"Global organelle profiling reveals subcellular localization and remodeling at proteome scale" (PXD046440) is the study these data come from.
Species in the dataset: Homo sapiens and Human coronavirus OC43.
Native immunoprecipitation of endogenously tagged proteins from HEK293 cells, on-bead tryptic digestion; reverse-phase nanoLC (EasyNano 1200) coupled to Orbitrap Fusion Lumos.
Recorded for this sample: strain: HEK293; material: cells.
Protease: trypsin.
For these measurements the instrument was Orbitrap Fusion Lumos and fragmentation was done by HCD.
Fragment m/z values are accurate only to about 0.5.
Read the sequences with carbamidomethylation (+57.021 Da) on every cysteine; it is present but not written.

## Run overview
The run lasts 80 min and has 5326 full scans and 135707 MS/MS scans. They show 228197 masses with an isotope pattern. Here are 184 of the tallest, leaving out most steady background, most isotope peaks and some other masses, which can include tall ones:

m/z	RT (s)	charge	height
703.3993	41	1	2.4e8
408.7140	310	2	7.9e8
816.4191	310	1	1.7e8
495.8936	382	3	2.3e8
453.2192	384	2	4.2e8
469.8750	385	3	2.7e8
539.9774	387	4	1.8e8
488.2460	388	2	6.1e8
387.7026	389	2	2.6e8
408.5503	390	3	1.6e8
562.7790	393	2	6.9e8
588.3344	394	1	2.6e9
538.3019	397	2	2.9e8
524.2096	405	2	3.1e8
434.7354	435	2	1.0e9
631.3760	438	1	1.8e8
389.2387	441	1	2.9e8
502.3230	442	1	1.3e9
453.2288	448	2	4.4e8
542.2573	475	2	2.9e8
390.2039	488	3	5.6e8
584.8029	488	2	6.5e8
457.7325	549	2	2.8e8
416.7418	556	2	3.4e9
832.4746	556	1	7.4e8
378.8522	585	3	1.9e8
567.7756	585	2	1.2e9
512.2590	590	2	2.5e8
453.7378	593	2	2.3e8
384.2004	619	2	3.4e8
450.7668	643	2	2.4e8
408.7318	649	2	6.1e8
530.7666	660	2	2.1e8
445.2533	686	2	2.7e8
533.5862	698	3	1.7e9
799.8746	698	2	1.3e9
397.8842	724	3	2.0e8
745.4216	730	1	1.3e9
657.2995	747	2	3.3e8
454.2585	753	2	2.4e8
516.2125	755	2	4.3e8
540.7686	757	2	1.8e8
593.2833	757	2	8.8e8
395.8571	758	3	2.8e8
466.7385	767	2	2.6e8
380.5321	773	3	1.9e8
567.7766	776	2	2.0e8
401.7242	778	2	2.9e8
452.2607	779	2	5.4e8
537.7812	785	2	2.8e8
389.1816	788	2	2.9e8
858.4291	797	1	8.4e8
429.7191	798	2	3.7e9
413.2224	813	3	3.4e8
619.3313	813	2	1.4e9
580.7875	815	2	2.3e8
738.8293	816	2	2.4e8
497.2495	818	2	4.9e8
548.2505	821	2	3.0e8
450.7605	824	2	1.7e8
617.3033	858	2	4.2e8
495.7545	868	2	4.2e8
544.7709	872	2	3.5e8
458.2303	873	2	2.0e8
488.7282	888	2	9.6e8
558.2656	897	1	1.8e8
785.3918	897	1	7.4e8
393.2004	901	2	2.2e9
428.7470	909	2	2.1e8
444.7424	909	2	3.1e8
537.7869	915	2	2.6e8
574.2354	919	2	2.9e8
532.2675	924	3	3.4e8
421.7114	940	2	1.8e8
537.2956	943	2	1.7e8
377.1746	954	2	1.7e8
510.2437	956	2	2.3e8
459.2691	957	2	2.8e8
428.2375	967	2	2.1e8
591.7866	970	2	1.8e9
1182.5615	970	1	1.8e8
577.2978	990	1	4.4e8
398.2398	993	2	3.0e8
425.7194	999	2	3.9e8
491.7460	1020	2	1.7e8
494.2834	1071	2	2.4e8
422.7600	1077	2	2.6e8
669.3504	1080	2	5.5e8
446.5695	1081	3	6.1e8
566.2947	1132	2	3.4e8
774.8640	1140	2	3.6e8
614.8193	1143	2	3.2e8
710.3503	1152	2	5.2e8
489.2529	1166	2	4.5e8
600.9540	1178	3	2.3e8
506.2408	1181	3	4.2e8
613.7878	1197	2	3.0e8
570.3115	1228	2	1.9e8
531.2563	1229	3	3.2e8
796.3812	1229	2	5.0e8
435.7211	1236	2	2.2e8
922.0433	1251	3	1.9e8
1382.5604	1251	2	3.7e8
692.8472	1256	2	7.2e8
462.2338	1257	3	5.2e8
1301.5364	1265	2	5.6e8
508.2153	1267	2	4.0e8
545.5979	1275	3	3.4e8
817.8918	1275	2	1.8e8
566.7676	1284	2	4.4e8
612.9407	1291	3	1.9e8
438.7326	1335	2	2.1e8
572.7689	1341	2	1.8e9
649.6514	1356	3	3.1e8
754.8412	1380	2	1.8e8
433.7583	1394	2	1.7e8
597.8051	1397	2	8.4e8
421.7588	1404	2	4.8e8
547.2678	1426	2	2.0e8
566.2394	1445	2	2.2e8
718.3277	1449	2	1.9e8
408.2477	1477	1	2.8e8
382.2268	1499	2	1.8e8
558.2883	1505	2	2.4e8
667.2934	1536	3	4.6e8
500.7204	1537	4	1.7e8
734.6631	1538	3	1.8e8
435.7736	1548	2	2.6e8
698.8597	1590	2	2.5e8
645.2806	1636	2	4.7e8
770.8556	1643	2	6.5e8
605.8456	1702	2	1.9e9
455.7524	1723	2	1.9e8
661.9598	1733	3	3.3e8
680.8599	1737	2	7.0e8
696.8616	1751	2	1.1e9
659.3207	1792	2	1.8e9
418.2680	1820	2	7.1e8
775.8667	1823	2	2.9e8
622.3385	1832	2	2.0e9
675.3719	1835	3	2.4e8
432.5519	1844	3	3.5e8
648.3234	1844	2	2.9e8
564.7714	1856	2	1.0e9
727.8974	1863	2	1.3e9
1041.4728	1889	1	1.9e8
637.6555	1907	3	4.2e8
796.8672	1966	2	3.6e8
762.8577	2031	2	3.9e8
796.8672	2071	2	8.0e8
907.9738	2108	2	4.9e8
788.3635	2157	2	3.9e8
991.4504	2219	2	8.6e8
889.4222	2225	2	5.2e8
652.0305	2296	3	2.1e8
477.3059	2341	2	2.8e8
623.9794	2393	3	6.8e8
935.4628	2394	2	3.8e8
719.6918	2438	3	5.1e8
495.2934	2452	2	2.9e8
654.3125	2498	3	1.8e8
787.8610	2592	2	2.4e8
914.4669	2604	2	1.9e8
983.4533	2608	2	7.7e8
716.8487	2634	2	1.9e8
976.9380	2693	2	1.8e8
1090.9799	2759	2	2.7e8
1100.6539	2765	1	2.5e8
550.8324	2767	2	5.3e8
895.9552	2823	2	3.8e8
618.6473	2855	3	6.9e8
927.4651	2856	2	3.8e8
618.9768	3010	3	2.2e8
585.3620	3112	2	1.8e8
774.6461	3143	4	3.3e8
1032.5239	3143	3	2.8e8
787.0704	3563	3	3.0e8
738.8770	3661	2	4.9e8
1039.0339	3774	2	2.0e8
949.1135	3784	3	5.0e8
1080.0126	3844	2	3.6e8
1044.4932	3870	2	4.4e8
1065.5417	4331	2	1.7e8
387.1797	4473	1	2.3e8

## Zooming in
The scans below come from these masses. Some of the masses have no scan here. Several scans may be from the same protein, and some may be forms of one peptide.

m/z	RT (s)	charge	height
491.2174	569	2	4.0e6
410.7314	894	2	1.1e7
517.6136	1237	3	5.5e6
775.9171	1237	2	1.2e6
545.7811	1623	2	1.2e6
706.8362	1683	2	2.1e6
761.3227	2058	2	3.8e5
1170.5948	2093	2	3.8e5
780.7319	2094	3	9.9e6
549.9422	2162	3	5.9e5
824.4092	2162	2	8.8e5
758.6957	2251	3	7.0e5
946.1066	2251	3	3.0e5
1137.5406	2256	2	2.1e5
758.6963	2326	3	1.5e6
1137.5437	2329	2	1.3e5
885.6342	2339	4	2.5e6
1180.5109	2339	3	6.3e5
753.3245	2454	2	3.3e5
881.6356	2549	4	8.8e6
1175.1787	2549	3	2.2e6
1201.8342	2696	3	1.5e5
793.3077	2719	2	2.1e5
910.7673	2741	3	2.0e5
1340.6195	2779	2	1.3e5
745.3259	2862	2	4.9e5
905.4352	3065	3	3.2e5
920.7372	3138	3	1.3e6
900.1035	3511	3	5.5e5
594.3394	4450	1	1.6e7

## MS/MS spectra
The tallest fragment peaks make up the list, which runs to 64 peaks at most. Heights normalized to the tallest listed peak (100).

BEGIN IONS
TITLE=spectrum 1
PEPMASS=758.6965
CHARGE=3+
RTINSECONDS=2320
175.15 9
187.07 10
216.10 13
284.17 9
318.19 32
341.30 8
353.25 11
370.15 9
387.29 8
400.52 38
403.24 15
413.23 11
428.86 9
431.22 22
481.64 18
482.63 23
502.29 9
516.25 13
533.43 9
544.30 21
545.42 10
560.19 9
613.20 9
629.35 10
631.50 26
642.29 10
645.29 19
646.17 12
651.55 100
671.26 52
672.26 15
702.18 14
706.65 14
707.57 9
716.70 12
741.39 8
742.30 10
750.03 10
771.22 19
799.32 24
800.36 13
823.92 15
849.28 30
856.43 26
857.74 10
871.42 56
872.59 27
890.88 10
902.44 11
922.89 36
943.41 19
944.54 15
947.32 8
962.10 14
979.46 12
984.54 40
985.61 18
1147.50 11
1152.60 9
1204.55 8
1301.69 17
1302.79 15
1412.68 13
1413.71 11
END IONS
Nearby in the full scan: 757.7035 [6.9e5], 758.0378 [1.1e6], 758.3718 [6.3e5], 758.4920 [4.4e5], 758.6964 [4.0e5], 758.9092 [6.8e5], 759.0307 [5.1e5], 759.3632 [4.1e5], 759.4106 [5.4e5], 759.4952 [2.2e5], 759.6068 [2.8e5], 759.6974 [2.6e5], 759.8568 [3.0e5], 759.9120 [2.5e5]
Explained peaks:
175.15	y1
187.07	b2
318.19	b3
370.15	y3-NH3
387.29	y3
400.52	y7^2
403.24	a4
413.23	b4-H2O
428.86	y8^2
431.22	b4
502.29	y4
560.19	b5-H2O
702.18	y6
771.22	y15^2
799.32	y7
800.36	y7 isotope
849.28	y17^2
856.43	y8
922.89	y18^2
943.41	y9
979.46	y19^2
1412.68	y14
1413.71	y14 isotope
Match: EGMLM[Oxidation]GVKPGEDASGPAEDLVR
Estimated probability: 99%
From: Rab11 family-interacting protein 1 (RAB11FIP1, Q6WKZ4)

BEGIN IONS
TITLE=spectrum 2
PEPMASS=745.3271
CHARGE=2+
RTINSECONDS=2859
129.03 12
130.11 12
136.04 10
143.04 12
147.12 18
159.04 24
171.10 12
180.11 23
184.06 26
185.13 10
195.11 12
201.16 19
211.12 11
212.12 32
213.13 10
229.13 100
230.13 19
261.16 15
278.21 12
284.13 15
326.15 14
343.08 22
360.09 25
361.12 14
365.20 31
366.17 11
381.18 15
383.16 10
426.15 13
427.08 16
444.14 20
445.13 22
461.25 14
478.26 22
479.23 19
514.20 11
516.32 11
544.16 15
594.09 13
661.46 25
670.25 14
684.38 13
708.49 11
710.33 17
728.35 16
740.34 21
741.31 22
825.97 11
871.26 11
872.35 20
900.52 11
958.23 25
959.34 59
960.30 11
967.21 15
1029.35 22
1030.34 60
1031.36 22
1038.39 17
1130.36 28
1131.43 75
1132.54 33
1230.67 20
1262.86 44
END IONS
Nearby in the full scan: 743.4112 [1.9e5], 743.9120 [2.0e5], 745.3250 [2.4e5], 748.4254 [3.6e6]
Explained peaks:
129.03	y1-H2O
147.12	y1
201.16	a2
211.12	b2-H2O
212.12	b2-NH3
229.13	b2
261.16	y2-NH3
278.21	y2
343.08	b3-NH3
360.09	b3
365.20	y3
444.14	b4-NH3
461.25	b4 or y4-NH3
478.26	y4
514.20	b5-H2O
740.34	y6
871.26	y7
958.23	y8
1029.35	y9
1130.36	y10
Match: NNMTASMFDLSMK
Estimated probability: 99%
From: Rab11 family-interacting protein 1 (RAB11FIP1, Q6WKZ4) (or a close relative)

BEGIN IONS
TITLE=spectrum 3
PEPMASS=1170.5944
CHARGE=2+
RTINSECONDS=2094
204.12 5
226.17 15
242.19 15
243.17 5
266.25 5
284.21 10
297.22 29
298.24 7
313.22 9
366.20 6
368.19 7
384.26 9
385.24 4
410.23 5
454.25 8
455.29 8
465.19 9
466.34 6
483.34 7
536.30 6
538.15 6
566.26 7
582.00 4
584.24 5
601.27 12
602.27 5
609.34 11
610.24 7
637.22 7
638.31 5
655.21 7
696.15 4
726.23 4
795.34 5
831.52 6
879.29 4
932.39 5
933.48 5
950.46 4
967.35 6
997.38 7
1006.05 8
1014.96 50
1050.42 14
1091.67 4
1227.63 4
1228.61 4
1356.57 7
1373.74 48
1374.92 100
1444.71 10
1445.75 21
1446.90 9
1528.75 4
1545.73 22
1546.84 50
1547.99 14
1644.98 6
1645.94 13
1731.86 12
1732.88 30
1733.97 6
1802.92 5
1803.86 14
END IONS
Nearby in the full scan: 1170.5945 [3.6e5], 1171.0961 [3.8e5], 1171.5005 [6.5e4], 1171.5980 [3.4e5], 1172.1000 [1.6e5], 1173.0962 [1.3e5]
Explained peaks:
242.19	b2
266.25	y2-H2O
284.21	y2
313.22	b3
410.23	b4
454.25	y4
584.24	y5-NH3
601.27	y5
602.27	y5 isotope
609.34	b6
795.34	b8
831.52	y7
932.39	y8
950.46	b10-NH3
1014.96	y19^2
1050.42	y20^2
1356.57	y12-NH3
1373.74	y12
1444.71	y13
1528.75	y14-NH3
1545.73	y14
1731.86	y16
1802.92	y17
Match: LQAPQASVTAPSEQTTEFGIHK
Estimated probability: 99%
From: Rab11 family-interacting protein 1 (RAB11FIP1, Q6WKZ4)

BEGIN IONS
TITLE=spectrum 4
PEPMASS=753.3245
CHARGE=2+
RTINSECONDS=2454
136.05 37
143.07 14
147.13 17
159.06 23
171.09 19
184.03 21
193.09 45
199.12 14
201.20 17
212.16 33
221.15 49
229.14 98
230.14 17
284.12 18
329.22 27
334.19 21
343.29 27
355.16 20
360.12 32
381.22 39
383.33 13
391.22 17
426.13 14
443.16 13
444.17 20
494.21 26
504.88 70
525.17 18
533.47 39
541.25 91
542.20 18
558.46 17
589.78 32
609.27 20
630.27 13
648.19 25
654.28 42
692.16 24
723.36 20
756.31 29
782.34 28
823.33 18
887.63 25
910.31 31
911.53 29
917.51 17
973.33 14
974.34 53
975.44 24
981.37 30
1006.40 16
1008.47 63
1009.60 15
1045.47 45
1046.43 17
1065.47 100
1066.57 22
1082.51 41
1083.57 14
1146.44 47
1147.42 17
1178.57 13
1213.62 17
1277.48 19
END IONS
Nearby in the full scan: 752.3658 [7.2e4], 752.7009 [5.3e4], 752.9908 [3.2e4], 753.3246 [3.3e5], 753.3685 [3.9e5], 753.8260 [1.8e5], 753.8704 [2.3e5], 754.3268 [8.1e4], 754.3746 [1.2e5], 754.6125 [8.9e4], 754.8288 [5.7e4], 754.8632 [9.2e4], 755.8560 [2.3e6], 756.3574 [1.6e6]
Compared with scan 2, this peptide measures about 15.99 Da heavier. The peaks in common include that scan's b2, b3 and y1. Moved by the same mass: that scan's y3 to 381.22, y4 to 494.21, y6 to 756.31, y7 to 887.63, y8 to 974.34.
Explained peaks:
147.13	y1
201.20	a2
212.16	b2-NH3
229.14	b2
360.12	b3
381.22	y3
443.16	b4-H2O
444.17	b4-NH3 or y7^2
494.21	y4
609.27	y5
756.31	y6
887.63	y7
974.34	y8
975.44	y8 isotope
1045.47	y9
1046.43	y9 isotope
1146.44	y10
1147.42	y10 isotope
1277.48	y11
Match: NNMTASMFDLSM[Oxidation]K
Estimated probability: 99%
From: Rab11 family-interacting protein 1 (RAB11FIP1, Q6WKZ4) (or a close relative)

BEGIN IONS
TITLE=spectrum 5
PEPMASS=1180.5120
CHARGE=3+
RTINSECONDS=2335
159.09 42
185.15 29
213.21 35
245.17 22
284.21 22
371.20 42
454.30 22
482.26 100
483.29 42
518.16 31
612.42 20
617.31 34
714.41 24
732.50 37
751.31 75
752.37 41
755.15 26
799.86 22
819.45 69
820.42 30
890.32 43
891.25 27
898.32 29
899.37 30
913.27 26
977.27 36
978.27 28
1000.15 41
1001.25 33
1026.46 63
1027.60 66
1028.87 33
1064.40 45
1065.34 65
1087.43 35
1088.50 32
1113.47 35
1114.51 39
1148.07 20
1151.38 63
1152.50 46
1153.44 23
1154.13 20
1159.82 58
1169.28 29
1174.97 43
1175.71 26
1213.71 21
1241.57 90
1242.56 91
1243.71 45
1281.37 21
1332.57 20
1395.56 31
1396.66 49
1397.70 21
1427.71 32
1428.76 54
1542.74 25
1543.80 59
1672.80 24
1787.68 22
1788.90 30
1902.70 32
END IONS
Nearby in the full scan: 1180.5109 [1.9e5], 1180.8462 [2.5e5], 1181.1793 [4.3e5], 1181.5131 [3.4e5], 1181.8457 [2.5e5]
Explained peaks:
159.09	Imm-W
185.15	a2
213.21	b2
284.21	y2
371.20	y3
454.30	a4
482.26	b4
483.29	b4 isotope
518.16	y4
612.42	b11-H2O^2
617.31	y5
714.41	b12^2
751.31	b7
752.37	b7 isotope
819.45	y7 or y15^2
890.32	y8
891.25	y8 isotope
898.32	b8
977.27	y9
978.27	y9 isotope
1026.46	b9
1064.40	y10
1113.47	b10
1151.38	y11
1152.50	y11 isotope
1213.71	y21^2 or a11
1241.57	b11
1395.56	y13
1427.71	b12
1542.74	b13
Match: VLLRPGDFQSQWDEDDNEDESSSASDVM[Oxidation]SHK
Estimated probability: 99%
From: Rab11 family-interacting protein 1 (RAB11FIP1, Q6WKZ4)

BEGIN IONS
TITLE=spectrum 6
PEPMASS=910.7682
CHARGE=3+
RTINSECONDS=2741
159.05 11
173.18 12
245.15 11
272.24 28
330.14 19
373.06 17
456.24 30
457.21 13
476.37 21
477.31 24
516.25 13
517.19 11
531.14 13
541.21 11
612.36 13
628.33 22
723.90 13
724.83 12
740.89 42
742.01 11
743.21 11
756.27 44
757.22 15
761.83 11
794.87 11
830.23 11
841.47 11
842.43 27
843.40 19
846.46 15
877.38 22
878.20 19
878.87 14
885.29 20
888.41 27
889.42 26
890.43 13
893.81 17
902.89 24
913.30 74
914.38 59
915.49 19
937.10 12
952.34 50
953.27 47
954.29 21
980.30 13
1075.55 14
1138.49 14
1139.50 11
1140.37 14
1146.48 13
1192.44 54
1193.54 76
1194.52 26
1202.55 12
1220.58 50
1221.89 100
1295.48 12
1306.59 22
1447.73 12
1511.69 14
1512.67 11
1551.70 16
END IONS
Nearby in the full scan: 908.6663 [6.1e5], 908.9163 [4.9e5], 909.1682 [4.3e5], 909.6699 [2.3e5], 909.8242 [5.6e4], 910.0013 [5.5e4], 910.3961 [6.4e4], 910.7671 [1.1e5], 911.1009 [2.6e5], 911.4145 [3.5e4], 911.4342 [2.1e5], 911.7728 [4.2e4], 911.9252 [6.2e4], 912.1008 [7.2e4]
Explained peaks:
723.90	b14-H2O^2
743.21	b7
756.27	y14^2
761.83	b15^2
842.43	b8
913.30	b9
952.34	y8
1138.49	y10
1192.44	y11-NH3 or a12
1202.55	b12-H2O
1220.58	b12
Match: ARDAAEEVAPPLPM[Oxidation]GASVPSIDSM[Oxidation]MR
Estimated probability: 55%
Close rivals: ARDAAEEVAPPLPM[Oxidation]GASVPSIDSMM[Oxidation]R (prob. 35%)
Same sequence; the site is what is uncertain.
From: Rab11 family-interacting protein 1 (RAB11FIP1, Q6WKZ4)

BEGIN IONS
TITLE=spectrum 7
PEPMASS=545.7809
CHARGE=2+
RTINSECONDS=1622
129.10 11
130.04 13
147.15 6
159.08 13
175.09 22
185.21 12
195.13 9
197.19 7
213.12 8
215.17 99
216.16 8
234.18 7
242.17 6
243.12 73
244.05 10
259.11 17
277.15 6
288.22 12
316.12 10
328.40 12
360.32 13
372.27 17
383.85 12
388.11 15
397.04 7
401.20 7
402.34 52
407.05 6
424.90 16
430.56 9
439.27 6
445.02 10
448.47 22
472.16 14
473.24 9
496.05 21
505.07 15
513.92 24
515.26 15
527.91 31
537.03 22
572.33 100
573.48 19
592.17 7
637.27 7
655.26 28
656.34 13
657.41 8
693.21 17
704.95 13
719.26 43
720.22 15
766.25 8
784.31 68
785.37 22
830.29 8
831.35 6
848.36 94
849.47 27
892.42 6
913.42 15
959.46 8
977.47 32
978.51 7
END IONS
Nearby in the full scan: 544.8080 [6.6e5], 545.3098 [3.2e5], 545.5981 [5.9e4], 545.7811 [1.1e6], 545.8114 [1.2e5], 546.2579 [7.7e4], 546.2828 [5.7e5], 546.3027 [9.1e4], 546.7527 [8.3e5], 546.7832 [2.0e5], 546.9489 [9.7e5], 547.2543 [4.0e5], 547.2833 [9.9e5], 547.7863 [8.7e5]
Explained peaks:
175.09	y1
215.17	a2
243.12	b2
288.22	y2
360.32	y6^2
372.27	b3
402.34	y3
424.90	y7^2
515.26	y4
537.03	p-H2O^2
572.33	y5
573.48	y5 isotope
719.26	y6
720.22	y6 isotope
848.36	y7
849.47	y7 isotope
959.46	y8-H2O
977.47	y8
978.51	y8 isotope
Match: LEEM[Oxidation]GLNLR
Estimated probability: 99%
From: Rab11 family-interacting protein 1 (RAB11FIP1, Q6WKZ4)

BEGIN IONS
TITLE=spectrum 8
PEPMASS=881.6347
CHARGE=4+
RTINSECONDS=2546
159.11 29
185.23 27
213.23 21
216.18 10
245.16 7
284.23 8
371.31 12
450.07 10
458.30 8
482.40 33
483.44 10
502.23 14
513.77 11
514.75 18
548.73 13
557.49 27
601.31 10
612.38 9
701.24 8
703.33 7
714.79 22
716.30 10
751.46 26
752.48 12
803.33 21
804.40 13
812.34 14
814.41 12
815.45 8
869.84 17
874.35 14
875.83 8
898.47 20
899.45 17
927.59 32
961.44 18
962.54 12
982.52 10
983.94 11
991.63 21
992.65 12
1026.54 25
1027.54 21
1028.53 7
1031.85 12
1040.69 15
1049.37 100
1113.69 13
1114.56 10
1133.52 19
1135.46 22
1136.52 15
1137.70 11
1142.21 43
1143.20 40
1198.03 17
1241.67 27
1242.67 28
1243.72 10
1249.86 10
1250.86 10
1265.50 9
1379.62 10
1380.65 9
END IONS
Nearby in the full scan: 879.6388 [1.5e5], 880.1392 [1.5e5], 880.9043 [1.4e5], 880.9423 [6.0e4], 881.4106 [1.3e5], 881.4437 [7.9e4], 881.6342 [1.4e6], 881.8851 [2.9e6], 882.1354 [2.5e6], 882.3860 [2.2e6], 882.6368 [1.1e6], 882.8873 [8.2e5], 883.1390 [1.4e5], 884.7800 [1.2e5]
Against scan 5, this peptide measures about 16.00 Da lighter. Recurring here: that scan's b4, b7, b8, b9, b10, b11, y2 and y3. Moved by the same mass: scan 5's y4 to 502.23, y5 to 601.31, y8 to 874.35, y9 to 961.44, y11 to 1135.46.
Explained peaks:
159.11	Imm-W
185.23	a2
213.23	b2
284.23	y2
371.31	y3
482.40	b4
483.44	b4 isotope
502.23	y4
513.77	b9^2
557.49	b10^2
601.31	y5
716.30	y6
751.46	b7
752.48	b7 isotope
803.33	y7
804.40	y7 isotope
869.84	y16^2
874.35	y8
898.47	b8
961.44	y9
962.54	y9 isotope
982.52	y18-H2O^2 or y26^3
991.63	y18^2
1026.54	b9
1027.54	b9 isotope
1049.37	y19^2
1113.69	b10
1114.56	b10 isotope
1135.46	y11
1136.52	y11 isotope
1142.21	y20^2 or y30^3
1241.67	b11
1249.86	y22^2
1379.62	y13
1380.65	y13 isotope
Match: VLLRPGDFQSQWDEDDNEDESSSASDVMSHK
Estimated probability: 99%
From: Rab11 family-interacting protein 1 (RAB11FIP1, Q6WKZ4)

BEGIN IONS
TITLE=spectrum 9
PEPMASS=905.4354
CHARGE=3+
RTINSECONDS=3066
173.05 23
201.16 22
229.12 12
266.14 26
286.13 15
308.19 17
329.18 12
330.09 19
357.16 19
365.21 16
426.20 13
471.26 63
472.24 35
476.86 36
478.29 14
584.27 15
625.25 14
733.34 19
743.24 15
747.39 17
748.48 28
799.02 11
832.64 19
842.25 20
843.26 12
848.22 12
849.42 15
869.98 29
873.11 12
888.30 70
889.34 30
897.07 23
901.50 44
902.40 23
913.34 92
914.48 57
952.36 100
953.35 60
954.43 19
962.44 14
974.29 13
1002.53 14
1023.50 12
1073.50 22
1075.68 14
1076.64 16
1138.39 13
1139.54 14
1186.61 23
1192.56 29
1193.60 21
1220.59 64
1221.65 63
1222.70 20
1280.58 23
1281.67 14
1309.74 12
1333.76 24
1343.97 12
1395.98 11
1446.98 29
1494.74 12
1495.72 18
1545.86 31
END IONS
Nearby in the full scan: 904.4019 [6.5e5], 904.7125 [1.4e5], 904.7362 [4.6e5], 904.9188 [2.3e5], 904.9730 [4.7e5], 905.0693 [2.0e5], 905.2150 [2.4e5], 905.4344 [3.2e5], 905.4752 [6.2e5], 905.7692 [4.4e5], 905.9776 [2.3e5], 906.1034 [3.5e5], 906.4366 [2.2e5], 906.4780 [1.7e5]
Explained peaks:
476.86	y8^2
743.24	b7
832.64	b17^2
842.25	b8
843.26	b8 isotope
873.11	b18-H2O^2
901.50	y17^2
913.34	b9
914.48	b9 isotope
952.36	y8
953.35	y8 isotope
974.29	b20^2
1138.39	y10
1186.61	y23^2
1192.56	y11-NH3 or a12
1220.59	b12
1494.74	y14
Match: ARDAAEEVAPPLPMGASVPSIDSM[Oxidation]MR
Estimated probability: 55%
Close rivals: ARDAAEEVAPPLPMGASVPSIDSMM[Oxidation]R (prob. 35%)
Same sequence; the site is what is uncertain.
From: Rab11 family-interacting protein 1 (RAB11FIP1, Q6WKZ4)

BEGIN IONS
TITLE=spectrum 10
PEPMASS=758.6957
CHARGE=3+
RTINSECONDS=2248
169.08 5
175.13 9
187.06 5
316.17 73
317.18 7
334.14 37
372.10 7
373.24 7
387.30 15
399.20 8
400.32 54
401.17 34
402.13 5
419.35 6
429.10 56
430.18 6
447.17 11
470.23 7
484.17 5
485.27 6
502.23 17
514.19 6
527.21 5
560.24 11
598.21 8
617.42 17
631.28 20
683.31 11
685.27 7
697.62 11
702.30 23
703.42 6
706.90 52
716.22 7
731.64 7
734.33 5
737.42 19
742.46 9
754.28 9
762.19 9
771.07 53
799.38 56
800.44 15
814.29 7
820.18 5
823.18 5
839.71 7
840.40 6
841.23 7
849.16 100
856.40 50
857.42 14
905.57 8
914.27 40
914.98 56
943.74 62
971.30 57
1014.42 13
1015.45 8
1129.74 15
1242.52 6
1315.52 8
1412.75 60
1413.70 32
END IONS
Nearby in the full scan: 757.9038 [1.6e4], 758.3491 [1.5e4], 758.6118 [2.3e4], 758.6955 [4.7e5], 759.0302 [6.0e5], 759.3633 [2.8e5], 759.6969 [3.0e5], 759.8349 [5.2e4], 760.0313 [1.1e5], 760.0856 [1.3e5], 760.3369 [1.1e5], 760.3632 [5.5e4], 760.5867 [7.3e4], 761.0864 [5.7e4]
Same precursor as scan 1. A modification may sit on another residue here, which would move the fragments between the two sites. Recurring here: that scan's y4, y6, y7, y7^2, y8, y14, y15^2 and y17^2.
Explained peaks:
169.08	b2-H2O
175.13	y1
187.06	b2
316.17	y5^2 or b3-H2O
334.14	b3
387.30	y3
400.32	y7^2
429.10	b4-H2O or y8^2
447.17	b4
484.17	y4-H2O
485.27	y4-NH3
502.23	y4
560.24	b5-H2O
631.28	y5
685.27	y6-NH3
702.30	y6
703.42	y6 isotope
706.90	y14^2
716.22	b7-H2O
734.33	b7
762.19	y15-H2O^2 or y15-NH3^2
771.07	y15^2
799.38	y7
800.44	y7 isotope
849.16	y17^2
856.40	y8
857.42	y8 isotope
905.57	y18-H2O^2
914.27	y18^2
971.30	y19^2
1014.42	y10
1015.45	y10 isotope
1129.74	y11
1242.52	b12-H2O
1315.52	y13
1412.75	y14
1413.70	y14 isotope
Match: EGM[Oxidation]LMGVKPGEDASGPAEDLVR
Estimated probability: 99%
From: Rab11 family-interacting protein 1 (RAB11FIP1, Q6WKZ4)

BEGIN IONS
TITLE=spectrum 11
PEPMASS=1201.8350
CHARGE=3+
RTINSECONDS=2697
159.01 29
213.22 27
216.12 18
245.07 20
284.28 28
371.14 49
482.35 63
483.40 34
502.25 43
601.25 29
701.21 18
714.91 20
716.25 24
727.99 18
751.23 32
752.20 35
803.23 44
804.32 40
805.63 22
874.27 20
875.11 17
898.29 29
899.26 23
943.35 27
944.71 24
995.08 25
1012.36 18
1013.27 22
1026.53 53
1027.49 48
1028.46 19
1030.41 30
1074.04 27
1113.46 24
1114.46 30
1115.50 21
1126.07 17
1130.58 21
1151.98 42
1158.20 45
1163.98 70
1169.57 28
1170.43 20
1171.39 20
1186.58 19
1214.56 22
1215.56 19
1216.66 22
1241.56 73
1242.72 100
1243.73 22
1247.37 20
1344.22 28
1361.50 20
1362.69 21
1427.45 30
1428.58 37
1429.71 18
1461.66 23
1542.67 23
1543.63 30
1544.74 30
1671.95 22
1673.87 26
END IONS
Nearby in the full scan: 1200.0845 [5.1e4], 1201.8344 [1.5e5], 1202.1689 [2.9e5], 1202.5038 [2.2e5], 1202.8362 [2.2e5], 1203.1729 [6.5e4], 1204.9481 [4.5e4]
Relative to scan 8, this peptide measures about 79.97 Da heavier. Recurring here: that scan's b11, y2, y3, y4, y5, y6, y7 and y8.
Explained peaks:
159.01	Imm-W
213.22	b2
284.28	y2
371.14	y3
482.35	b4
502.25	y4
601.25	y5
716.25	y6
751.23	b7
803.23	y7
874.27	y8
898.29	b8
943.35	y9-H3PO4
1026.53	b9
1030.41	y10-H3PO4
1113.46	b10
1130.58	b19^2
1169.57	p-H3PO4^3
1241.56	b11
1361.50	y13-H3PO4
1362.69	y13-H3PO4 isotope
1427.45	y24^2 or b12
1542.67	b13
1671.95	b14
Match: VLLRPGDFQSQWDEDDNEDESSS[Phospho]ASDVMSHK
Estimated probability: 70%
Close rivals: VLLRPGDFQSQWDEDDNEDESS[Phospho]SASDVMSHK (prob. 20%); VLLRPGDFQSQWDEDDNEDES[Phospho]SSASDVMSHK (prob. 10%)
Same sequence; the site is what is uncertain.
From: Rab11 family-interacting protein 1 (RAB11FIP1, Q6WKZ4)

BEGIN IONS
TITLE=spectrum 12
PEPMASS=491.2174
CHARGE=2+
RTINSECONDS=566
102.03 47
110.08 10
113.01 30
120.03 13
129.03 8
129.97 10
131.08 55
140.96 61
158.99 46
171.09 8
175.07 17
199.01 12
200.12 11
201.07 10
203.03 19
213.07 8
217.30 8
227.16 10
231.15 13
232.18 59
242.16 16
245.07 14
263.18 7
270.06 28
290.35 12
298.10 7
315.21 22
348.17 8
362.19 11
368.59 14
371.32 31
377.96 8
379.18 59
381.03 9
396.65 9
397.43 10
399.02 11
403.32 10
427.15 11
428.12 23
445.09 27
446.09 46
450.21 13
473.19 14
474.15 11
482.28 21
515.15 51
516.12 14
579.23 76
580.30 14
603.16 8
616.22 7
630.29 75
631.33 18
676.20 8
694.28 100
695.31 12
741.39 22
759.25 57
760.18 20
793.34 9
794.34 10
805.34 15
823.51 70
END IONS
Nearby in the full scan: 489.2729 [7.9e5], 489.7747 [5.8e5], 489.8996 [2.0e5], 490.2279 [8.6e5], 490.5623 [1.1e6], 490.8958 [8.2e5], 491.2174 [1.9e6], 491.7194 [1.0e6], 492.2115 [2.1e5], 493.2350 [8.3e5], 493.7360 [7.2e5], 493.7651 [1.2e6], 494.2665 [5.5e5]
Explained peaks:
131.08	a2
140.96	b2-H2O
158.99	b2
175.07	y1
232.18	y2
270.06	b3-H2O
290.35	y5^2
379.18	y3
482.28	p-H2O^2
579.23	y5
580.30	y5 isotope
603.16	b6
676.20	y6-H2O
694.28	y6
695.31	y6 isotope
805.34	y7-H2O
823.51	y7
Match: GTEDSLM[Oxidation]GR
Estimated probability: 99%
From: Rab11 family-interacting protein 1 (RAB11FIP1, Q6WKZ4)

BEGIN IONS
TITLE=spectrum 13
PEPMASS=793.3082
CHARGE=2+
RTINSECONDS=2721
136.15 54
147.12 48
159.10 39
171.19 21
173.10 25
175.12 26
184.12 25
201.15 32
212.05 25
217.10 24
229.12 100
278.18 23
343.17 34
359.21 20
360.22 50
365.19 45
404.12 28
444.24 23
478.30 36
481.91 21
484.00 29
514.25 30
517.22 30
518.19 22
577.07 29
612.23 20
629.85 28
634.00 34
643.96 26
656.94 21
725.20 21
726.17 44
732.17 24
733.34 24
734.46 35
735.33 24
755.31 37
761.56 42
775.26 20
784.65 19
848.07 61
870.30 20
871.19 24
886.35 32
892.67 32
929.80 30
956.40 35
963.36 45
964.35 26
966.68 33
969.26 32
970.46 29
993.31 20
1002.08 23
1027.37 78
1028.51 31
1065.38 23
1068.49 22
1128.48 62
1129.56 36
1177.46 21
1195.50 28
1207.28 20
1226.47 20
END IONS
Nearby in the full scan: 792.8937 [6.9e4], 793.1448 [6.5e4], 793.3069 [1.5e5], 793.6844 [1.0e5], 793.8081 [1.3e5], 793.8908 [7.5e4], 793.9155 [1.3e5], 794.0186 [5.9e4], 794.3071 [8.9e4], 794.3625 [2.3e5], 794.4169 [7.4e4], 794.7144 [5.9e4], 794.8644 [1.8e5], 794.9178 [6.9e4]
Against scan 4, the neutral mass is about 79.97 Da heavier. The peaks in common include that scan's b2, b3 and y1. Moved by the same mass: that scan's y10 to 1226.47.
Explained peaks:
147.12	y1
201.15	a2
212.05	b2-NH3
229.12	b2
278.18	y2
343.17	b3-NH3
360.22	b3
365.19	y3
444.24	b4-NH3 or y7^2
478.30	y4
514.25	b5-H2O or y9-H3PO4^2
784.65	p-H2O^2
956.40	y8-H3PO4
993.31	b8
1128.48	y10-H3PO4
1129.56	y10-H3PO4 isotope
1226.47	y10
Match: NNMTAS[Phospho]M[Oxidation]FDLSMK
Estimated probability: 75%
Close rivals: NNMT[Phospho]ASM[Oxidation]FDLSMK (prob. 5%)
Same sequence; the site is what is uncertain.
From: Rab11 family-interacting protein 1 (RAB11FIP1, Q6WKZ4) (or a close relative), if the peptide is right

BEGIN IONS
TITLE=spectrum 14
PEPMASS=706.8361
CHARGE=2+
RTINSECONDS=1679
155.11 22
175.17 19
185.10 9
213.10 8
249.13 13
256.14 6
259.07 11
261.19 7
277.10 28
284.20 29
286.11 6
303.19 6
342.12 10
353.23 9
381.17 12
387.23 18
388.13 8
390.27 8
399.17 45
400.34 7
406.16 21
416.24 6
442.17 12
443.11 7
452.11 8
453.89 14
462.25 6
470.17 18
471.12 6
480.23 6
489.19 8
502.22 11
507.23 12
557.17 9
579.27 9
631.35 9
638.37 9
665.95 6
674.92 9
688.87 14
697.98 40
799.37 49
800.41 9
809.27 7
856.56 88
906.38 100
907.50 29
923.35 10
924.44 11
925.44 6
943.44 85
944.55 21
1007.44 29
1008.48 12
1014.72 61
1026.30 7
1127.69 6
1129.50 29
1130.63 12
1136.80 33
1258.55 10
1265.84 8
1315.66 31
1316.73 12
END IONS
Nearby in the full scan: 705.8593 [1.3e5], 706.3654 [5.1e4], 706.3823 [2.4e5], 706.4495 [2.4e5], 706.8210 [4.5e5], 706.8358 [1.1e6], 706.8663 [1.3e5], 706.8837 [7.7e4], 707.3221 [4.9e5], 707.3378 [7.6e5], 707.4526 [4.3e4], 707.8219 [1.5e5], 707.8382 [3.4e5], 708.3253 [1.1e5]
Against scan 10, this peptide measures about 861.41 Da lighter. Recurring here: scan 10's y3, y4, y5, y7, y8, y10, y11 and y13.
Explained peaks:
155.11	b2
175.17	y1
284.20	b3
381.17	b4-H2O
387.23	y3
399.17	b4
442.17	a5
452.11	b5-H2O
470.17	b5
471.12	b5 isotope
502.22	y4
557.17	b6
631.35	y5
697.98	p-H2O^2
799.37	y7
800.41	y7 isotope
856.56	y8
943.44	y9
944.55	y9 isotope
1014.72	y10
1026.30	b11
1129.50	y11
1130.63	y11 isotope
1258.55	y12
1315.66	y13
1316.73	y13 isotope
Match: PGEDASGPAEDLVR
Estimated probability: 99%
From: Rab11 family-interacting protein 1 (RAB11FIP1, Q6WKZ4)

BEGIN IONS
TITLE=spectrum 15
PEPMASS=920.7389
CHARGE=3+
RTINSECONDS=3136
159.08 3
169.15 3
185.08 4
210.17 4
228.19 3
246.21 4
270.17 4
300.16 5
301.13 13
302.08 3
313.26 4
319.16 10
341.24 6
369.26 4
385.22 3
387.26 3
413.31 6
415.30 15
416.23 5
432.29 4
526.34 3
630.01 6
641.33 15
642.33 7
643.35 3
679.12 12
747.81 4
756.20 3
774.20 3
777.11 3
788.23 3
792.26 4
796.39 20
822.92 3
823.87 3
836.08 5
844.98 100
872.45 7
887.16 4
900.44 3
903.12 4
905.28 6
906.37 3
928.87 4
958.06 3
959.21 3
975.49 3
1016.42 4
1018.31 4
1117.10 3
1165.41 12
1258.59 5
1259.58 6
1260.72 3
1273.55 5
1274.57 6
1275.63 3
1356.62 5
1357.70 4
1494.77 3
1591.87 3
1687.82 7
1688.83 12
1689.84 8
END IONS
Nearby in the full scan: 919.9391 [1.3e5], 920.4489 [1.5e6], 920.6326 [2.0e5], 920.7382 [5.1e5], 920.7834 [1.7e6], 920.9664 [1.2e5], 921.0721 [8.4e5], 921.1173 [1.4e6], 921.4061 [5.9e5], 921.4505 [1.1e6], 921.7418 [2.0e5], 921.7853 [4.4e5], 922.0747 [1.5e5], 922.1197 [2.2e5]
Explained peaks:
185.08	b2-H2O
228.19	y2-H2O
246.21	y2
319.16	a4
387.26	y7-H3PO4^2
630.01	y12-H3PO4^2
641.33	y5
642.33	y5 isotope
679.12	y12^2
792.26	b9
822.92	y16-H3PO4^2
905.28	b10
906.37	b10 isotope
975.49	y9-H3PO4
1259.58	y11
1260.72	y11 isotope
1356.62	y12
1357.70	y12 isotope
1687.82	b18
Match: DSGSDTASAIIPSTTPSVDSDDES[Phospho]VVK
Estimated probability: 45%
Close rivals: DSGSDTASAIIPSTTPSVDS[Phospho]DDESVVK (prob. 30%)
Same sequence; the site is what is uncertain.
From: Rab11 family-interacting protein 1 (RAB11FIP1, Q6WKZ4), if the peptide is right

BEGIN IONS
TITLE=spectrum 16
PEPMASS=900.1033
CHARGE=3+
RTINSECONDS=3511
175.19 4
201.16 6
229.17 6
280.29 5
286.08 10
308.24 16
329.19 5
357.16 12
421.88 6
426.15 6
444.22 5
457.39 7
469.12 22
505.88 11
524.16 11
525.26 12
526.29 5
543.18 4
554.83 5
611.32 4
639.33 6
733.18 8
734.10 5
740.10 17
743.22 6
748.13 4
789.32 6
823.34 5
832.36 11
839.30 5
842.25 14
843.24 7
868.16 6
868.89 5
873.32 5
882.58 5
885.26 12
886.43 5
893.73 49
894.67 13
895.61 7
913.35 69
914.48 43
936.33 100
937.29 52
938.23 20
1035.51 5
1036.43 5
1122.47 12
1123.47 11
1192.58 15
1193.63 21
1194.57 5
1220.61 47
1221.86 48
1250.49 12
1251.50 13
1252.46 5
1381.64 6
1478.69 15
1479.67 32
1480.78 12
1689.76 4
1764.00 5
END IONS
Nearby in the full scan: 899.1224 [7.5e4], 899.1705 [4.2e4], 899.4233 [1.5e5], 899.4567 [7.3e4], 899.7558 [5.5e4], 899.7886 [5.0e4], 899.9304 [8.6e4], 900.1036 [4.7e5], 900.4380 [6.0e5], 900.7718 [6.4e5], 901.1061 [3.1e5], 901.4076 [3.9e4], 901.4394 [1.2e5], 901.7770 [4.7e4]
Explained peaks:
175.19	y1
421.88	b8^2
457.39	b9^2
469.12	y8^2
505.88	b10^2
524.16	y4
639.33	y5
740.10	y14^2
743.22	b7
789.32	b16^2
823.34	b17-H2O^2
832.36	b17^2
839.30	y7
842.25	b8
843.24	b8 isotope
913.35	b9
914.48	b9 isotope
936.33	y8
937.29	y8 isotope
1035.51	y9
1122.47	y10
1192.58	a12
1193.63	y11
1194.57	y11 isotope
1220.61	b12
1250.49	y12
1381.64	y13
1478.69	y14
Match: ARDAAEEVAPPLPMGASVPSIDSMMR
Estimated probability: 99%
From: Rab11 family-interacting protein 1 (RAB11FIP1, Q6WKZ4)

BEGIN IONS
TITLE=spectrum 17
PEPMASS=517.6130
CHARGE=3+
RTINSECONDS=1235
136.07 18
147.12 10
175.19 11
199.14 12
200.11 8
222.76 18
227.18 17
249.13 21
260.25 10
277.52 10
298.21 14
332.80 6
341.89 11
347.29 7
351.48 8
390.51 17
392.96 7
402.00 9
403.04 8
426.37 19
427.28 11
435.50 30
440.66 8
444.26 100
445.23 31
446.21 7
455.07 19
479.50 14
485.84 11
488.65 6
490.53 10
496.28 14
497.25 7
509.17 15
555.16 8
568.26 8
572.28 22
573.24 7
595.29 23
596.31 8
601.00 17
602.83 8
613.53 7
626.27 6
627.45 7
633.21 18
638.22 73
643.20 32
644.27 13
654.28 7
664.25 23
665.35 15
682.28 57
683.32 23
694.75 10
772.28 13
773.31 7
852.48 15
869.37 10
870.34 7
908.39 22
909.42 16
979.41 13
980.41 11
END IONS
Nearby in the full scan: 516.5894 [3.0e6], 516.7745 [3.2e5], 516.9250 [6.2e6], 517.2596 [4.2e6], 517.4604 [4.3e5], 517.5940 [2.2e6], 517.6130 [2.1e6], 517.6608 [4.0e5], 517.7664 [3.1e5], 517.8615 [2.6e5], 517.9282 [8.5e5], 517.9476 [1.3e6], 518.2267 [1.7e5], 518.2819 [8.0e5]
Explained peaks:
175.19	y1 or b3-H2O^2
222.76	y4^2
298.21	b5^2
341.89	b6^2
347.29	y3
435.50	y8^2
444.26	y4
445.23	y4 isotope
490.53	b9^2
496.28	b4
555.16	y5-NH3
572.28	y5
573.24	y5 isotope
595.29	b5
596.31	b5 isotope
602.83	b11^2
626.27	y6-NH3
643.20	y6
644.27	y6 isotope
654.28	a6
682.28	b6
683.32	b6 isotope
772.28	y7
773.31	y7 isotope
869.37	y8
870.34	y8 isotope
908.39	b8
909.42	b8 isotope
979.41	b9
Match: PRLEVSPEAQPTAR
Estimated probability: 99%
From: Rab11 family-interacting protein 1 (RAB11FIP1, Q6WKZ4)

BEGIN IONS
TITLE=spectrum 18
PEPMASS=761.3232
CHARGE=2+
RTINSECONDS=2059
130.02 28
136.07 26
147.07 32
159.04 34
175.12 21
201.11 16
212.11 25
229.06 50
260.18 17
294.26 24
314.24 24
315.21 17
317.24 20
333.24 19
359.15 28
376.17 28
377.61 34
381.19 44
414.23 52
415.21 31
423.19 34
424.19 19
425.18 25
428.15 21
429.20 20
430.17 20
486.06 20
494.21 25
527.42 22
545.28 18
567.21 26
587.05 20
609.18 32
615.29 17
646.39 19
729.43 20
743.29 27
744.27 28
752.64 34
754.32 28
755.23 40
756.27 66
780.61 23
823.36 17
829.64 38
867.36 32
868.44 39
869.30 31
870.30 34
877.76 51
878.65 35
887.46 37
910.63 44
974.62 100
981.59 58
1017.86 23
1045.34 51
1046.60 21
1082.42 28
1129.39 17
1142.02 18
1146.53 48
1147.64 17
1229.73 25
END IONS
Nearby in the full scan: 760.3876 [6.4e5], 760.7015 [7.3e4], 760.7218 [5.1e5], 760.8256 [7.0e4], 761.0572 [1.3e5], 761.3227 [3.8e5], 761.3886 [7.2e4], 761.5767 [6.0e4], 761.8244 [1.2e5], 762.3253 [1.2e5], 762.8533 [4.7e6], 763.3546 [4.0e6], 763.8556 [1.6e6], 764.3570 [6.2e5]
Relative to scan 4, the neutral mass is about 16.00 Da heavier. The peaks in common include that scan's y3, y4, y5, y6, y7, y8, y9 and y10. Shifted by that mass: scan 4's b3 to 376.17.
Explained peaks:
130.02	y1-NH3
147.07	y1
201.11	a2
212.11	b2-NH3
229.06	b2
294.26	y2
359.15	b3-NH3
376.17	b3
381.19	y3
494.21	y4
609.18	y5
752.64	p-H2O^2
756.27	y6
887.46	y7
974.62	y8
1045.34	y9
1129.39	y10-NH3
1146.53	y10
1147.64	y10 isotope
Match: NNM[Oxidation]TASMFDLSM[Oxidation]K
Estimated probability: 99%
From: Rab11 family-interacting protein 1 (RAB11FIP1, Q6WKZ4) (or a close relative)

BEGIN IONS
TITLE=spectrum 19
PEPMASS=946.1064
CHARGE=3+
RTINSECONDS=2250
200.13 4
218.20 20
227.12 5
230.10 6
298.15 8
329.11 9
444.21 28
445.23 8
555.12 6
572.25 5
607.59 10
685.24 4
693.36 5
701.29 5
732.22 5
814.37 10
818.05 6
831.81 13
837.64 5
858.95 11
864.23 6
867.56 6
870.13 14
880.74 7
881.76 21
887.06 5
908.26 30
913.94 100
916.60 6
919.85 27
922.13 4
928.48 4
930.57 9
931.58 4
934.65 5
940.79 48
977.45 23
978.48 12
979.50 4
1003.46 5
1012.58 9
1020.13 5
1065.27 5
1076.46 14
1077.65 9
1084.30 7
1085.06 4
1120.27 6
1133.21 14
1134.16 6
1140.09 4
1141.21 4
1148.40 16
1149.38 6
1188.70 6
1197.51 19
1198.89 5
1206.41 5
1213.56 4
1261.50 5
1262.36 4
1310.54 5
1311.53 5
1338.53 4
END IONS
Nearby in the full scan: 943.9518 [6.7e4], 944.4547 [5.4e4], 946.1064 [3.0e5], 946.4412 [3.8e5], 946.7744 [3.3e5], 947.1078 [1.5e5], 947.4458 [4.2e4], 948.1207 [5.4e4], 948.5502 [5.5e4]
Explained peaks:
200.13	y2-H2O
218.20	y2
230.10	b2
329.11	b3
444.21	y4
445.23	y4 isotope
572.25	y5
607.59	y10^2
685.24	b6
701.29	y6
814.37	y7
831.81	b15-H3PO4^2
870.13	y22^3
881.76	b16-H3PO4^2
908.26	y23^3
913.94	p-H3PO4^3
930.57	b16^2
977.45	y8
978.48	y8 isotope
1076.46	y9 or y18^2
1133.21	b19^2
1148.40	b20-H3PO4^2
1197.51	a10 or b20^2
1213.56	y10
1338.53	b11
Match: NDVLSRS[Phospho]NVCINGNHVYLEQPEAK
Estimated probability: 60%
Close rivals: NDVLS[Phospho]RSNVCINGNHVYLEQPEAK (prob. 35%)
Same sequence; the site is what is uncertain.
From: Rab11 family-interacting protein 1 (RAB11FIP1, Q6WKZ4)

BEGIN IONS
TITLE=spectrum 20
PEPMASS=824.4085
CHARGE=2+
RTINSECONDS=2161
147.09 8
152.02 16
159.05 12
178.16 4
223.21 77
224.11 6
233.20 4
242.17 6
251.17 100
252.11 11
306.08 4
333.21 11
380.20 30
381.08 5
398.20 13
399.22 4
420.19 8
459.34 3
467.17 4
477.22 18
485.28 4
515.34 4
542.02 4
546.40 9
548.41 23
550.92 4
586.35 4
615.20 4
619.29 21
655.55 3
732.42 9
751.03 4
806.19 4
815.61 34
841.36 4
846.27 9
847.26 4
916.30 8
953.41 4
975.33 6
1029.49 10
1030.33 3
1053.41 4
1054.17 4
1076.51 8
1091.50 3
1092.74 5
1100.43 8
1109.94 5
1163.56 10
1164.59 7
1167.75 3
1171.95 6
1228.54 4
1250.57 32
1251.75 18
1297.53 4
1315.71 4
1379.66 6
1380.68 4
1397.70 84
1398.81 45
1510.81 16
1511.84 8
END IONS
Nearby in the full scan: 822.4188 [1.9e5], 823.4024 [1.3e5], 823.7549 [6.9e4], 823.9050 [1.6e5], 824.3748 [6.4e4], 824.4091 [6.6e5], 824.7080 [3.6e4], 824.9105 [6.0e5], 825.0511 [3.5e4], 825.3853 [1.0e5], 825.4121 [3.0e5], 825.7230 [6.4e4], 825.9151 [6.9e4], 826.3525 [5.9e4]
Explained peaks:
147.09	y1
159.05	Imm-W
223.21	a2
233.20	b2-H2O
251.17	b2
333.21	y2
380.20	b3-H2O
381.08	b3-H2O isotope
398.20	b3
399.22	b3 isotope
420.19	y3
467.17	b4-H2O
477.22	y4
485.28	b4
548.41	y5
619.29	y6
732.42	y7
815.61	p-H2O^2
846.27	y8
847.26	y8 isotope
916.30	b8
975.33	y9
1029.49	b9
1030.33	b9 isotope
1076.51	y10
1100.43	b10
1163.56	y11
1164.59	y11 isotope
1228.54	b12
1250.57	y12
1251.75	y12 isotope
1297.53	b13-H2O
1315.71	b13
1379.66	y13-H2O
1397.70	y13
1398.81	y13 isotope
1510.81	y14
1511.84	y14 isotope
Match: HLFSSTENLAAGSWK
Estimated probability: 99%
From: Rab11 family-interacting protein 1 (RAB11FIP1, Q6WKZ4)

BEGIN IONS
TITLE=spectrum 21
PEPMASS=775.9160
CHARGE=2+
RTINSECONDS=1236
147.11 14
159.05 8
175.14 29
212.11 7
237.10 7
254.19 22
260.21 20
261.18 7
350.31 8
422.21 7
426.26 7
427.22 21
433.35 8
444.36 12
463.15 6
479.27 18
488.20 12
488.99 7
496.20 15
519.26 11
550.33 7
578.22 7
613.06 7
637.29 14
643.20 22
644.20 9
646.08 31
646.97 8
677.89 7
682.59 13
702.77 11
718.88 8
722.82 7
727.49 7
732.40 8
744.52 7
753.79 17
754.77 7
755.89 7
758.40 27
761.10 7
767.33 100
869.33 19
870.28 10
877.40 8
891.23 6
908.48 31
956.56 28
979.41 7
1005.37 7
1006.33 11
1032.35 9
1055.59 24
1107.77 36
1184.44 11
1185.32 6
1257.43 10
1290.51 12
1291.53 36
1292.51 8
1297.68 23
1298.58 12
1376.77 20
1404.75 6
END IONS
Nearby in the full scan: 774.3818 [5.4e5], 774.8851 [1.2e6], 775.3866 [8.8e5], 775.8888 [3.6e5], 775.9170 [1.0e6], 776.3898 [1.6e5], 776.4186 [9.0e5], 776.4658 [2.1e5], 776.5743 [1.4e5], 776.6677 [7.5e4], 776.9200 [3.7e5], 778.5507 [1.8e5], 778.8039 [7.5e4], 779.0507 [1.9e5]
Same neutral mass as scan 17, at another charge and at about the same time. Recurring here: scan 17's b4, b6, b8, b9, y4, y6 and y8.
Explained peaks:
175.14	y1
237.10	b2-NH3
254.19	b2
350.31	b3-NH3
427.22	y4-NH3
444.36	y4
479.27	b4-NH3
496.20	b4
519.26	y10-H2O^2
578.22	b5-NH3
643.20	y6
644.20	y6 isotope
682.59	b6
727.49	y13^2
767.33	p-H2O^2
869.33	y8
870.28	y8 isotope
908.48	b8
956.56	y9
979.41	b9
1055.59	y10
1107.77	b10
1184.44	y11
1185.32	y11 isotope
1297.68	y12
1298.58	y12 isotope
1376.77	b13
Match: PRLEVSPEAQPTAR
Estimated probability: 99%
From: Rab11 family-interacting protein 1 (RAB11FIP1, Q6WKZ4)

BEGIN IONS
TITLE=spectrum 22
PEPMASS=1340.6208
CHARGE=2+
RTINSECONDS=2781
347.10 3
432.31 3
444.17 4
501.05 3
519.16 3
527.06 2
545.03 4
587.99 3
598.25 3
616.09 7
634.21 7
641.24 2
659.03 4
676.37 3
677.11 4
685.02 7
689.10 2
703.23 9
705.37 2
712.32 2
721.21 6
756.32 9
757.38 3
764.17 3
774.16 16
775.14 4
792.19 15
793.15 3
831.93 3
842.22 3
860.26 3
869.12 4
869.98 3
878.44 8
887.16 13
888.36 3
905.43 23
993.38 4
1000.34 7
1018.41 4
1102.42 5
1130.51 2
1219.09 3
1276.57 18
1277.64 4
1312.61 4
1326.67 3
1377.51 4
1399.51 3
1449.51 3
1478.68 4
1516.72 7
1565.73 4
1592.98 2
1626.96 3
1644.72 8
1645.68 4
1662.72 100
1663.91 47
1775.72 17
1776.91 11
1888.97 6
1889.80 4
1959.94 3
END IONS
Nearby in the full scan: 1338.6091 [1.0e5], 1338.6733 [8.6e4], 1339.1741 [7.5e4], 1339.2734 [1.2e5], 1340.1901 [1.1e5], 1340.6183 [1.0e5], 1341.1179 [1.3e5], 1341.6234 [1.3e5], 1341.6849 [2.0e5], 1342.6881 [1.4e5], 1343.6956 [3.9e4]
Explained peaks:
347.10	b4
432.31	y4
444.17	b5-H2O
545.03	b6-H2O
616.09	b7-H2O
634.21	b7
676.37	y6
703.23	b8-H2O
721.21	b8
764.17	a9
792.19	b9
793.15	b9 isotope
831.93	y16^2
860.26	y8-H2O
878.44	y8
887.16	b10-H2O
905.43	b10
993.38	y9
1000.34	b11-H2O
1018.41	b11
1276.57	y12
1277.64	y12 isotope
1377.51	y13
1478.68	y14
1565.73	y15
1644.72	y16-H2O
1662.72	y16
1663.91	y16 isotope
1775.72	y17
1776.91	y17 isotope
1888.97	y18
1959.94	y19
Match: DSGSDTASAIIPSTTPSVDSDDESVVK
Estimated probability: 99%
From: Rab11 family-interacting protein 1 (RAB11FIP1, Q6WKZ4)

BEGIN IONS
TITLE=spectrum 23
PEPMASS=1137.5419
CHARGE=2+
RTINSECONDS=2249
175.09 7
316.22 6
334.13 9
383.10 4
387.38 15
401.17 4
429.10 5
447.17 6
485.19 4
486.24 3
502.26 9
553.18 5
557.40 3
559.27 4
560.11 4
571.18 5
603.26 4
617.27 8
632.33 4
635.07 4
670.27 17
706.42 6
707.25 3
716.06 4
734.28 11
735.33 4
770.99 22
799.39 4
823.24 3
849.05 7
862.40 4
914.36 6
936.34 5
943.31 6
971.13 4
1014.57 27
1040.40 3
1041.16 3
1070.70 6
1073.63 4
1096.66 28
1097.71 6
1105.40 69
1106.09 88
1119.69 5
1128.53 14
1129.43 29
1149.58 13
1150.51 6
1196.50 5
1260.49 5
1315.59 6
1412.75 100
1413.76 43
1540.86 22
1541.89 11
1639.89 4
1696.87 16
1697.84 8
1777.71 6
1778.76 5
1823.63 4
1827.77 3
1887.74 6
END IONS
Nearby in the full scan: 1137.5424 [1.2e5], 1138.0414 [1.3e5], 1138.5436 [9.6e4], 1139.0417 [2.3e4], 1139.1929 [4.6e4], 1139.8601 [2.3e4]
Same neutral mass as scan 1, in a different charge state. A modification may sit on another residue here, which would move the fragments between the two sites. The peaks in common include scan 1's y1, y3, y4, y7, y9, y14, y15^2 and y17^2.
Explained peaks:
175.09	y1
316.22	b3-H2O
334.13	b3
387.38	y3
429.10	b4-H2O
447.17	b4
485.19	y4-NH3
502.26	y4
617.27	b6-H2O
635.07	b6
706.42	a7
734.28	b7
735.33	b7 isotope
770.99	y15^2
799.39	y7
849.05	y17^2
862.40	b8
943.31	y9
971.13	y19^2
1014.57	y10
1129.43	y11
1260.49	b12
1315.59	y13
1412.75	y14
1413.76	y14 isotope
1540.86	y15
1541.89	y15 isotope
1639.89	y16
1696.87	y17
1697.84	y17 isotope
1827.77	y18
1887.74	b19
Match: EGM[Oxidation]LMGVKPGEDASGPAEDLVR
Estimated probability: 99%
From: Rab11 family-interacting protein 1 (RAB11FIP1, Q6WKZ4)

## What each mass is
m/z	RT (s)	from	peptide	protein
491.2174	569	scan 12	GTEDSLM[Oxidation]GR	RAB11FIP1
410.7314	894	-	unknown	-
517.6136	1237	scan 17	PRLEVSPEAQPTAR	RAB11FIP1
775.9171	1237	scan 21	PRLEVSPEAQPTAR	RAB11FIP1
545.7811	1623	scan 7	LEEM[Oxidation]GLNLR	RAB11FIP1
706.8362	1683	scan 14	PGEDASGPAEDLVR	RAB11FIP1
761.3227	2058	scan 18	NNM[Oxidation]TASMFDLSM[Oxidation]K	RAB11FIP1 (or a close relative)
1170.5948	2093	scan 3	LQAPQASVTAPSEQTTEFGIHK	RAB11FIP1
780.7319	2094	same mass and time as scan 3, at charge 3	LQAPQASVTAPSEQTTEFGIHK	RAB11FIP1
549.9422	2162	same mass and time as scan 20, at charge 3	HLFSSTENLAAGSWK	RAB11FIP1
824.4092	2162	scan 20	HLFSSTENLAAGSWK	RAB11FIP1
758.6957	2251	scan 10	EGM[Oxidation]LMGVKPGEDASGPAEDLVR	RAB11FIP1
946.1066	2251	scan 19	NDVLSRS[Phospho]NVCINGNHVYLEQPEAK (site uncertain)	RAB11FIP1
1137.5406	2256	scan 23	EGM[Oxidation]LMGVKPGEDASGPAEDLVR	RAB11FIP1
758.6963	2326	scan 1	EGMLM[Oxidation]GVKPGEDASGPAEDLVR	RAB11FIP1
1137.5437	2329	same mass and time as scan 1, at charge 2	EGMLM[Oxidation]GVKPGEDASGPAEDLVR	RAB11FIP1
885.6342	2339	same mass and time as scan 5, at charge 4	VLLRPGDFQSQWDEDDNEDESSSASDVM[Oxidation]SHK	RAB11FIP1
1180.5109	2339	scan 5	VLLRPGDFQSQWDEDDNEDESSSASDVM[Oxidation]SHK	RAB11FIP1
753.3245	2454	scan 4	NNMTASMFDLSM[Oxidation]K	RAB11FIP1 (or a close relative)
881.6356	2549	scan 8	VLLRPGDFQSQWDEDDNEDESSSASDVMSHK	RAB11FIP1
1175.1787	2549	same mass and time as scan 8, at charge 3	VLLRPGDFQSQWDEDDNEDESSSASDVMSHK	RAB11FIP1
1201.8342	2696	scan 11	VLLRPGDFQSQWDEDDNEDESSS[Phospho]ASDVMSHK (site uncertain)	RAB11FIP1
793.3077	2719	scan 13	NNMTAS[Phospho]M[Oxidation]FDLSMK (uncertain)	RAB11FIP1 (or a close relative), if the peptide is right
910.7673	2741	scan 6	ARDAAEEVAPPLPM[Oxidation]GASVPSIDSM[Oxidation]MR (site uncertain)	RAB11FIP1
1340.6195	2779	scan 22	DSGSDTASAIIPSTTPSVDSDDESVVK	RAB11FIP1
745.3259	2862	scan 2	NNMTASMFDLSMK	RAB11FIP1 (or a close relative)
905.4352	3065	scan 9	ARDAAEEVAPPLPMGASVPSIDSM[Oxidation]MR (site uncertain)	RAB11FIP1
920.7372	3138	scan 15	DSGSDTASAIIPSTTPSVDSDDES[Phospho]VVK (only a guess)	RAB11FIP1, if the peptide is right
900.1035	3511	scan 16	ARDAAEEVAPPLPMGASVPSIDSMMR	RAB11FIP1
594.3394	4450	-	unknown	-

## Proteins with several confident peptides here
- Scans 1, 2, 3, 4, 5, 6, 7, 8, 9, 10, 11, 12, 14, 16, 17, 18, 19, 20, 21, 22 and 23: 12 peptides of Rab11 family-interacting protein 1 (RAB11FIP1, Q6WKZ4). These scans cover residues 151-163, 183-209, 246-276, 309-332, 353-367, 464-485, 540-553, 666-674, 764-789, 791-799 and 1032-1053 of its 1283 residues. 1 of the peptides could also come from a close relative. Scans 13 and 15 may belong here too.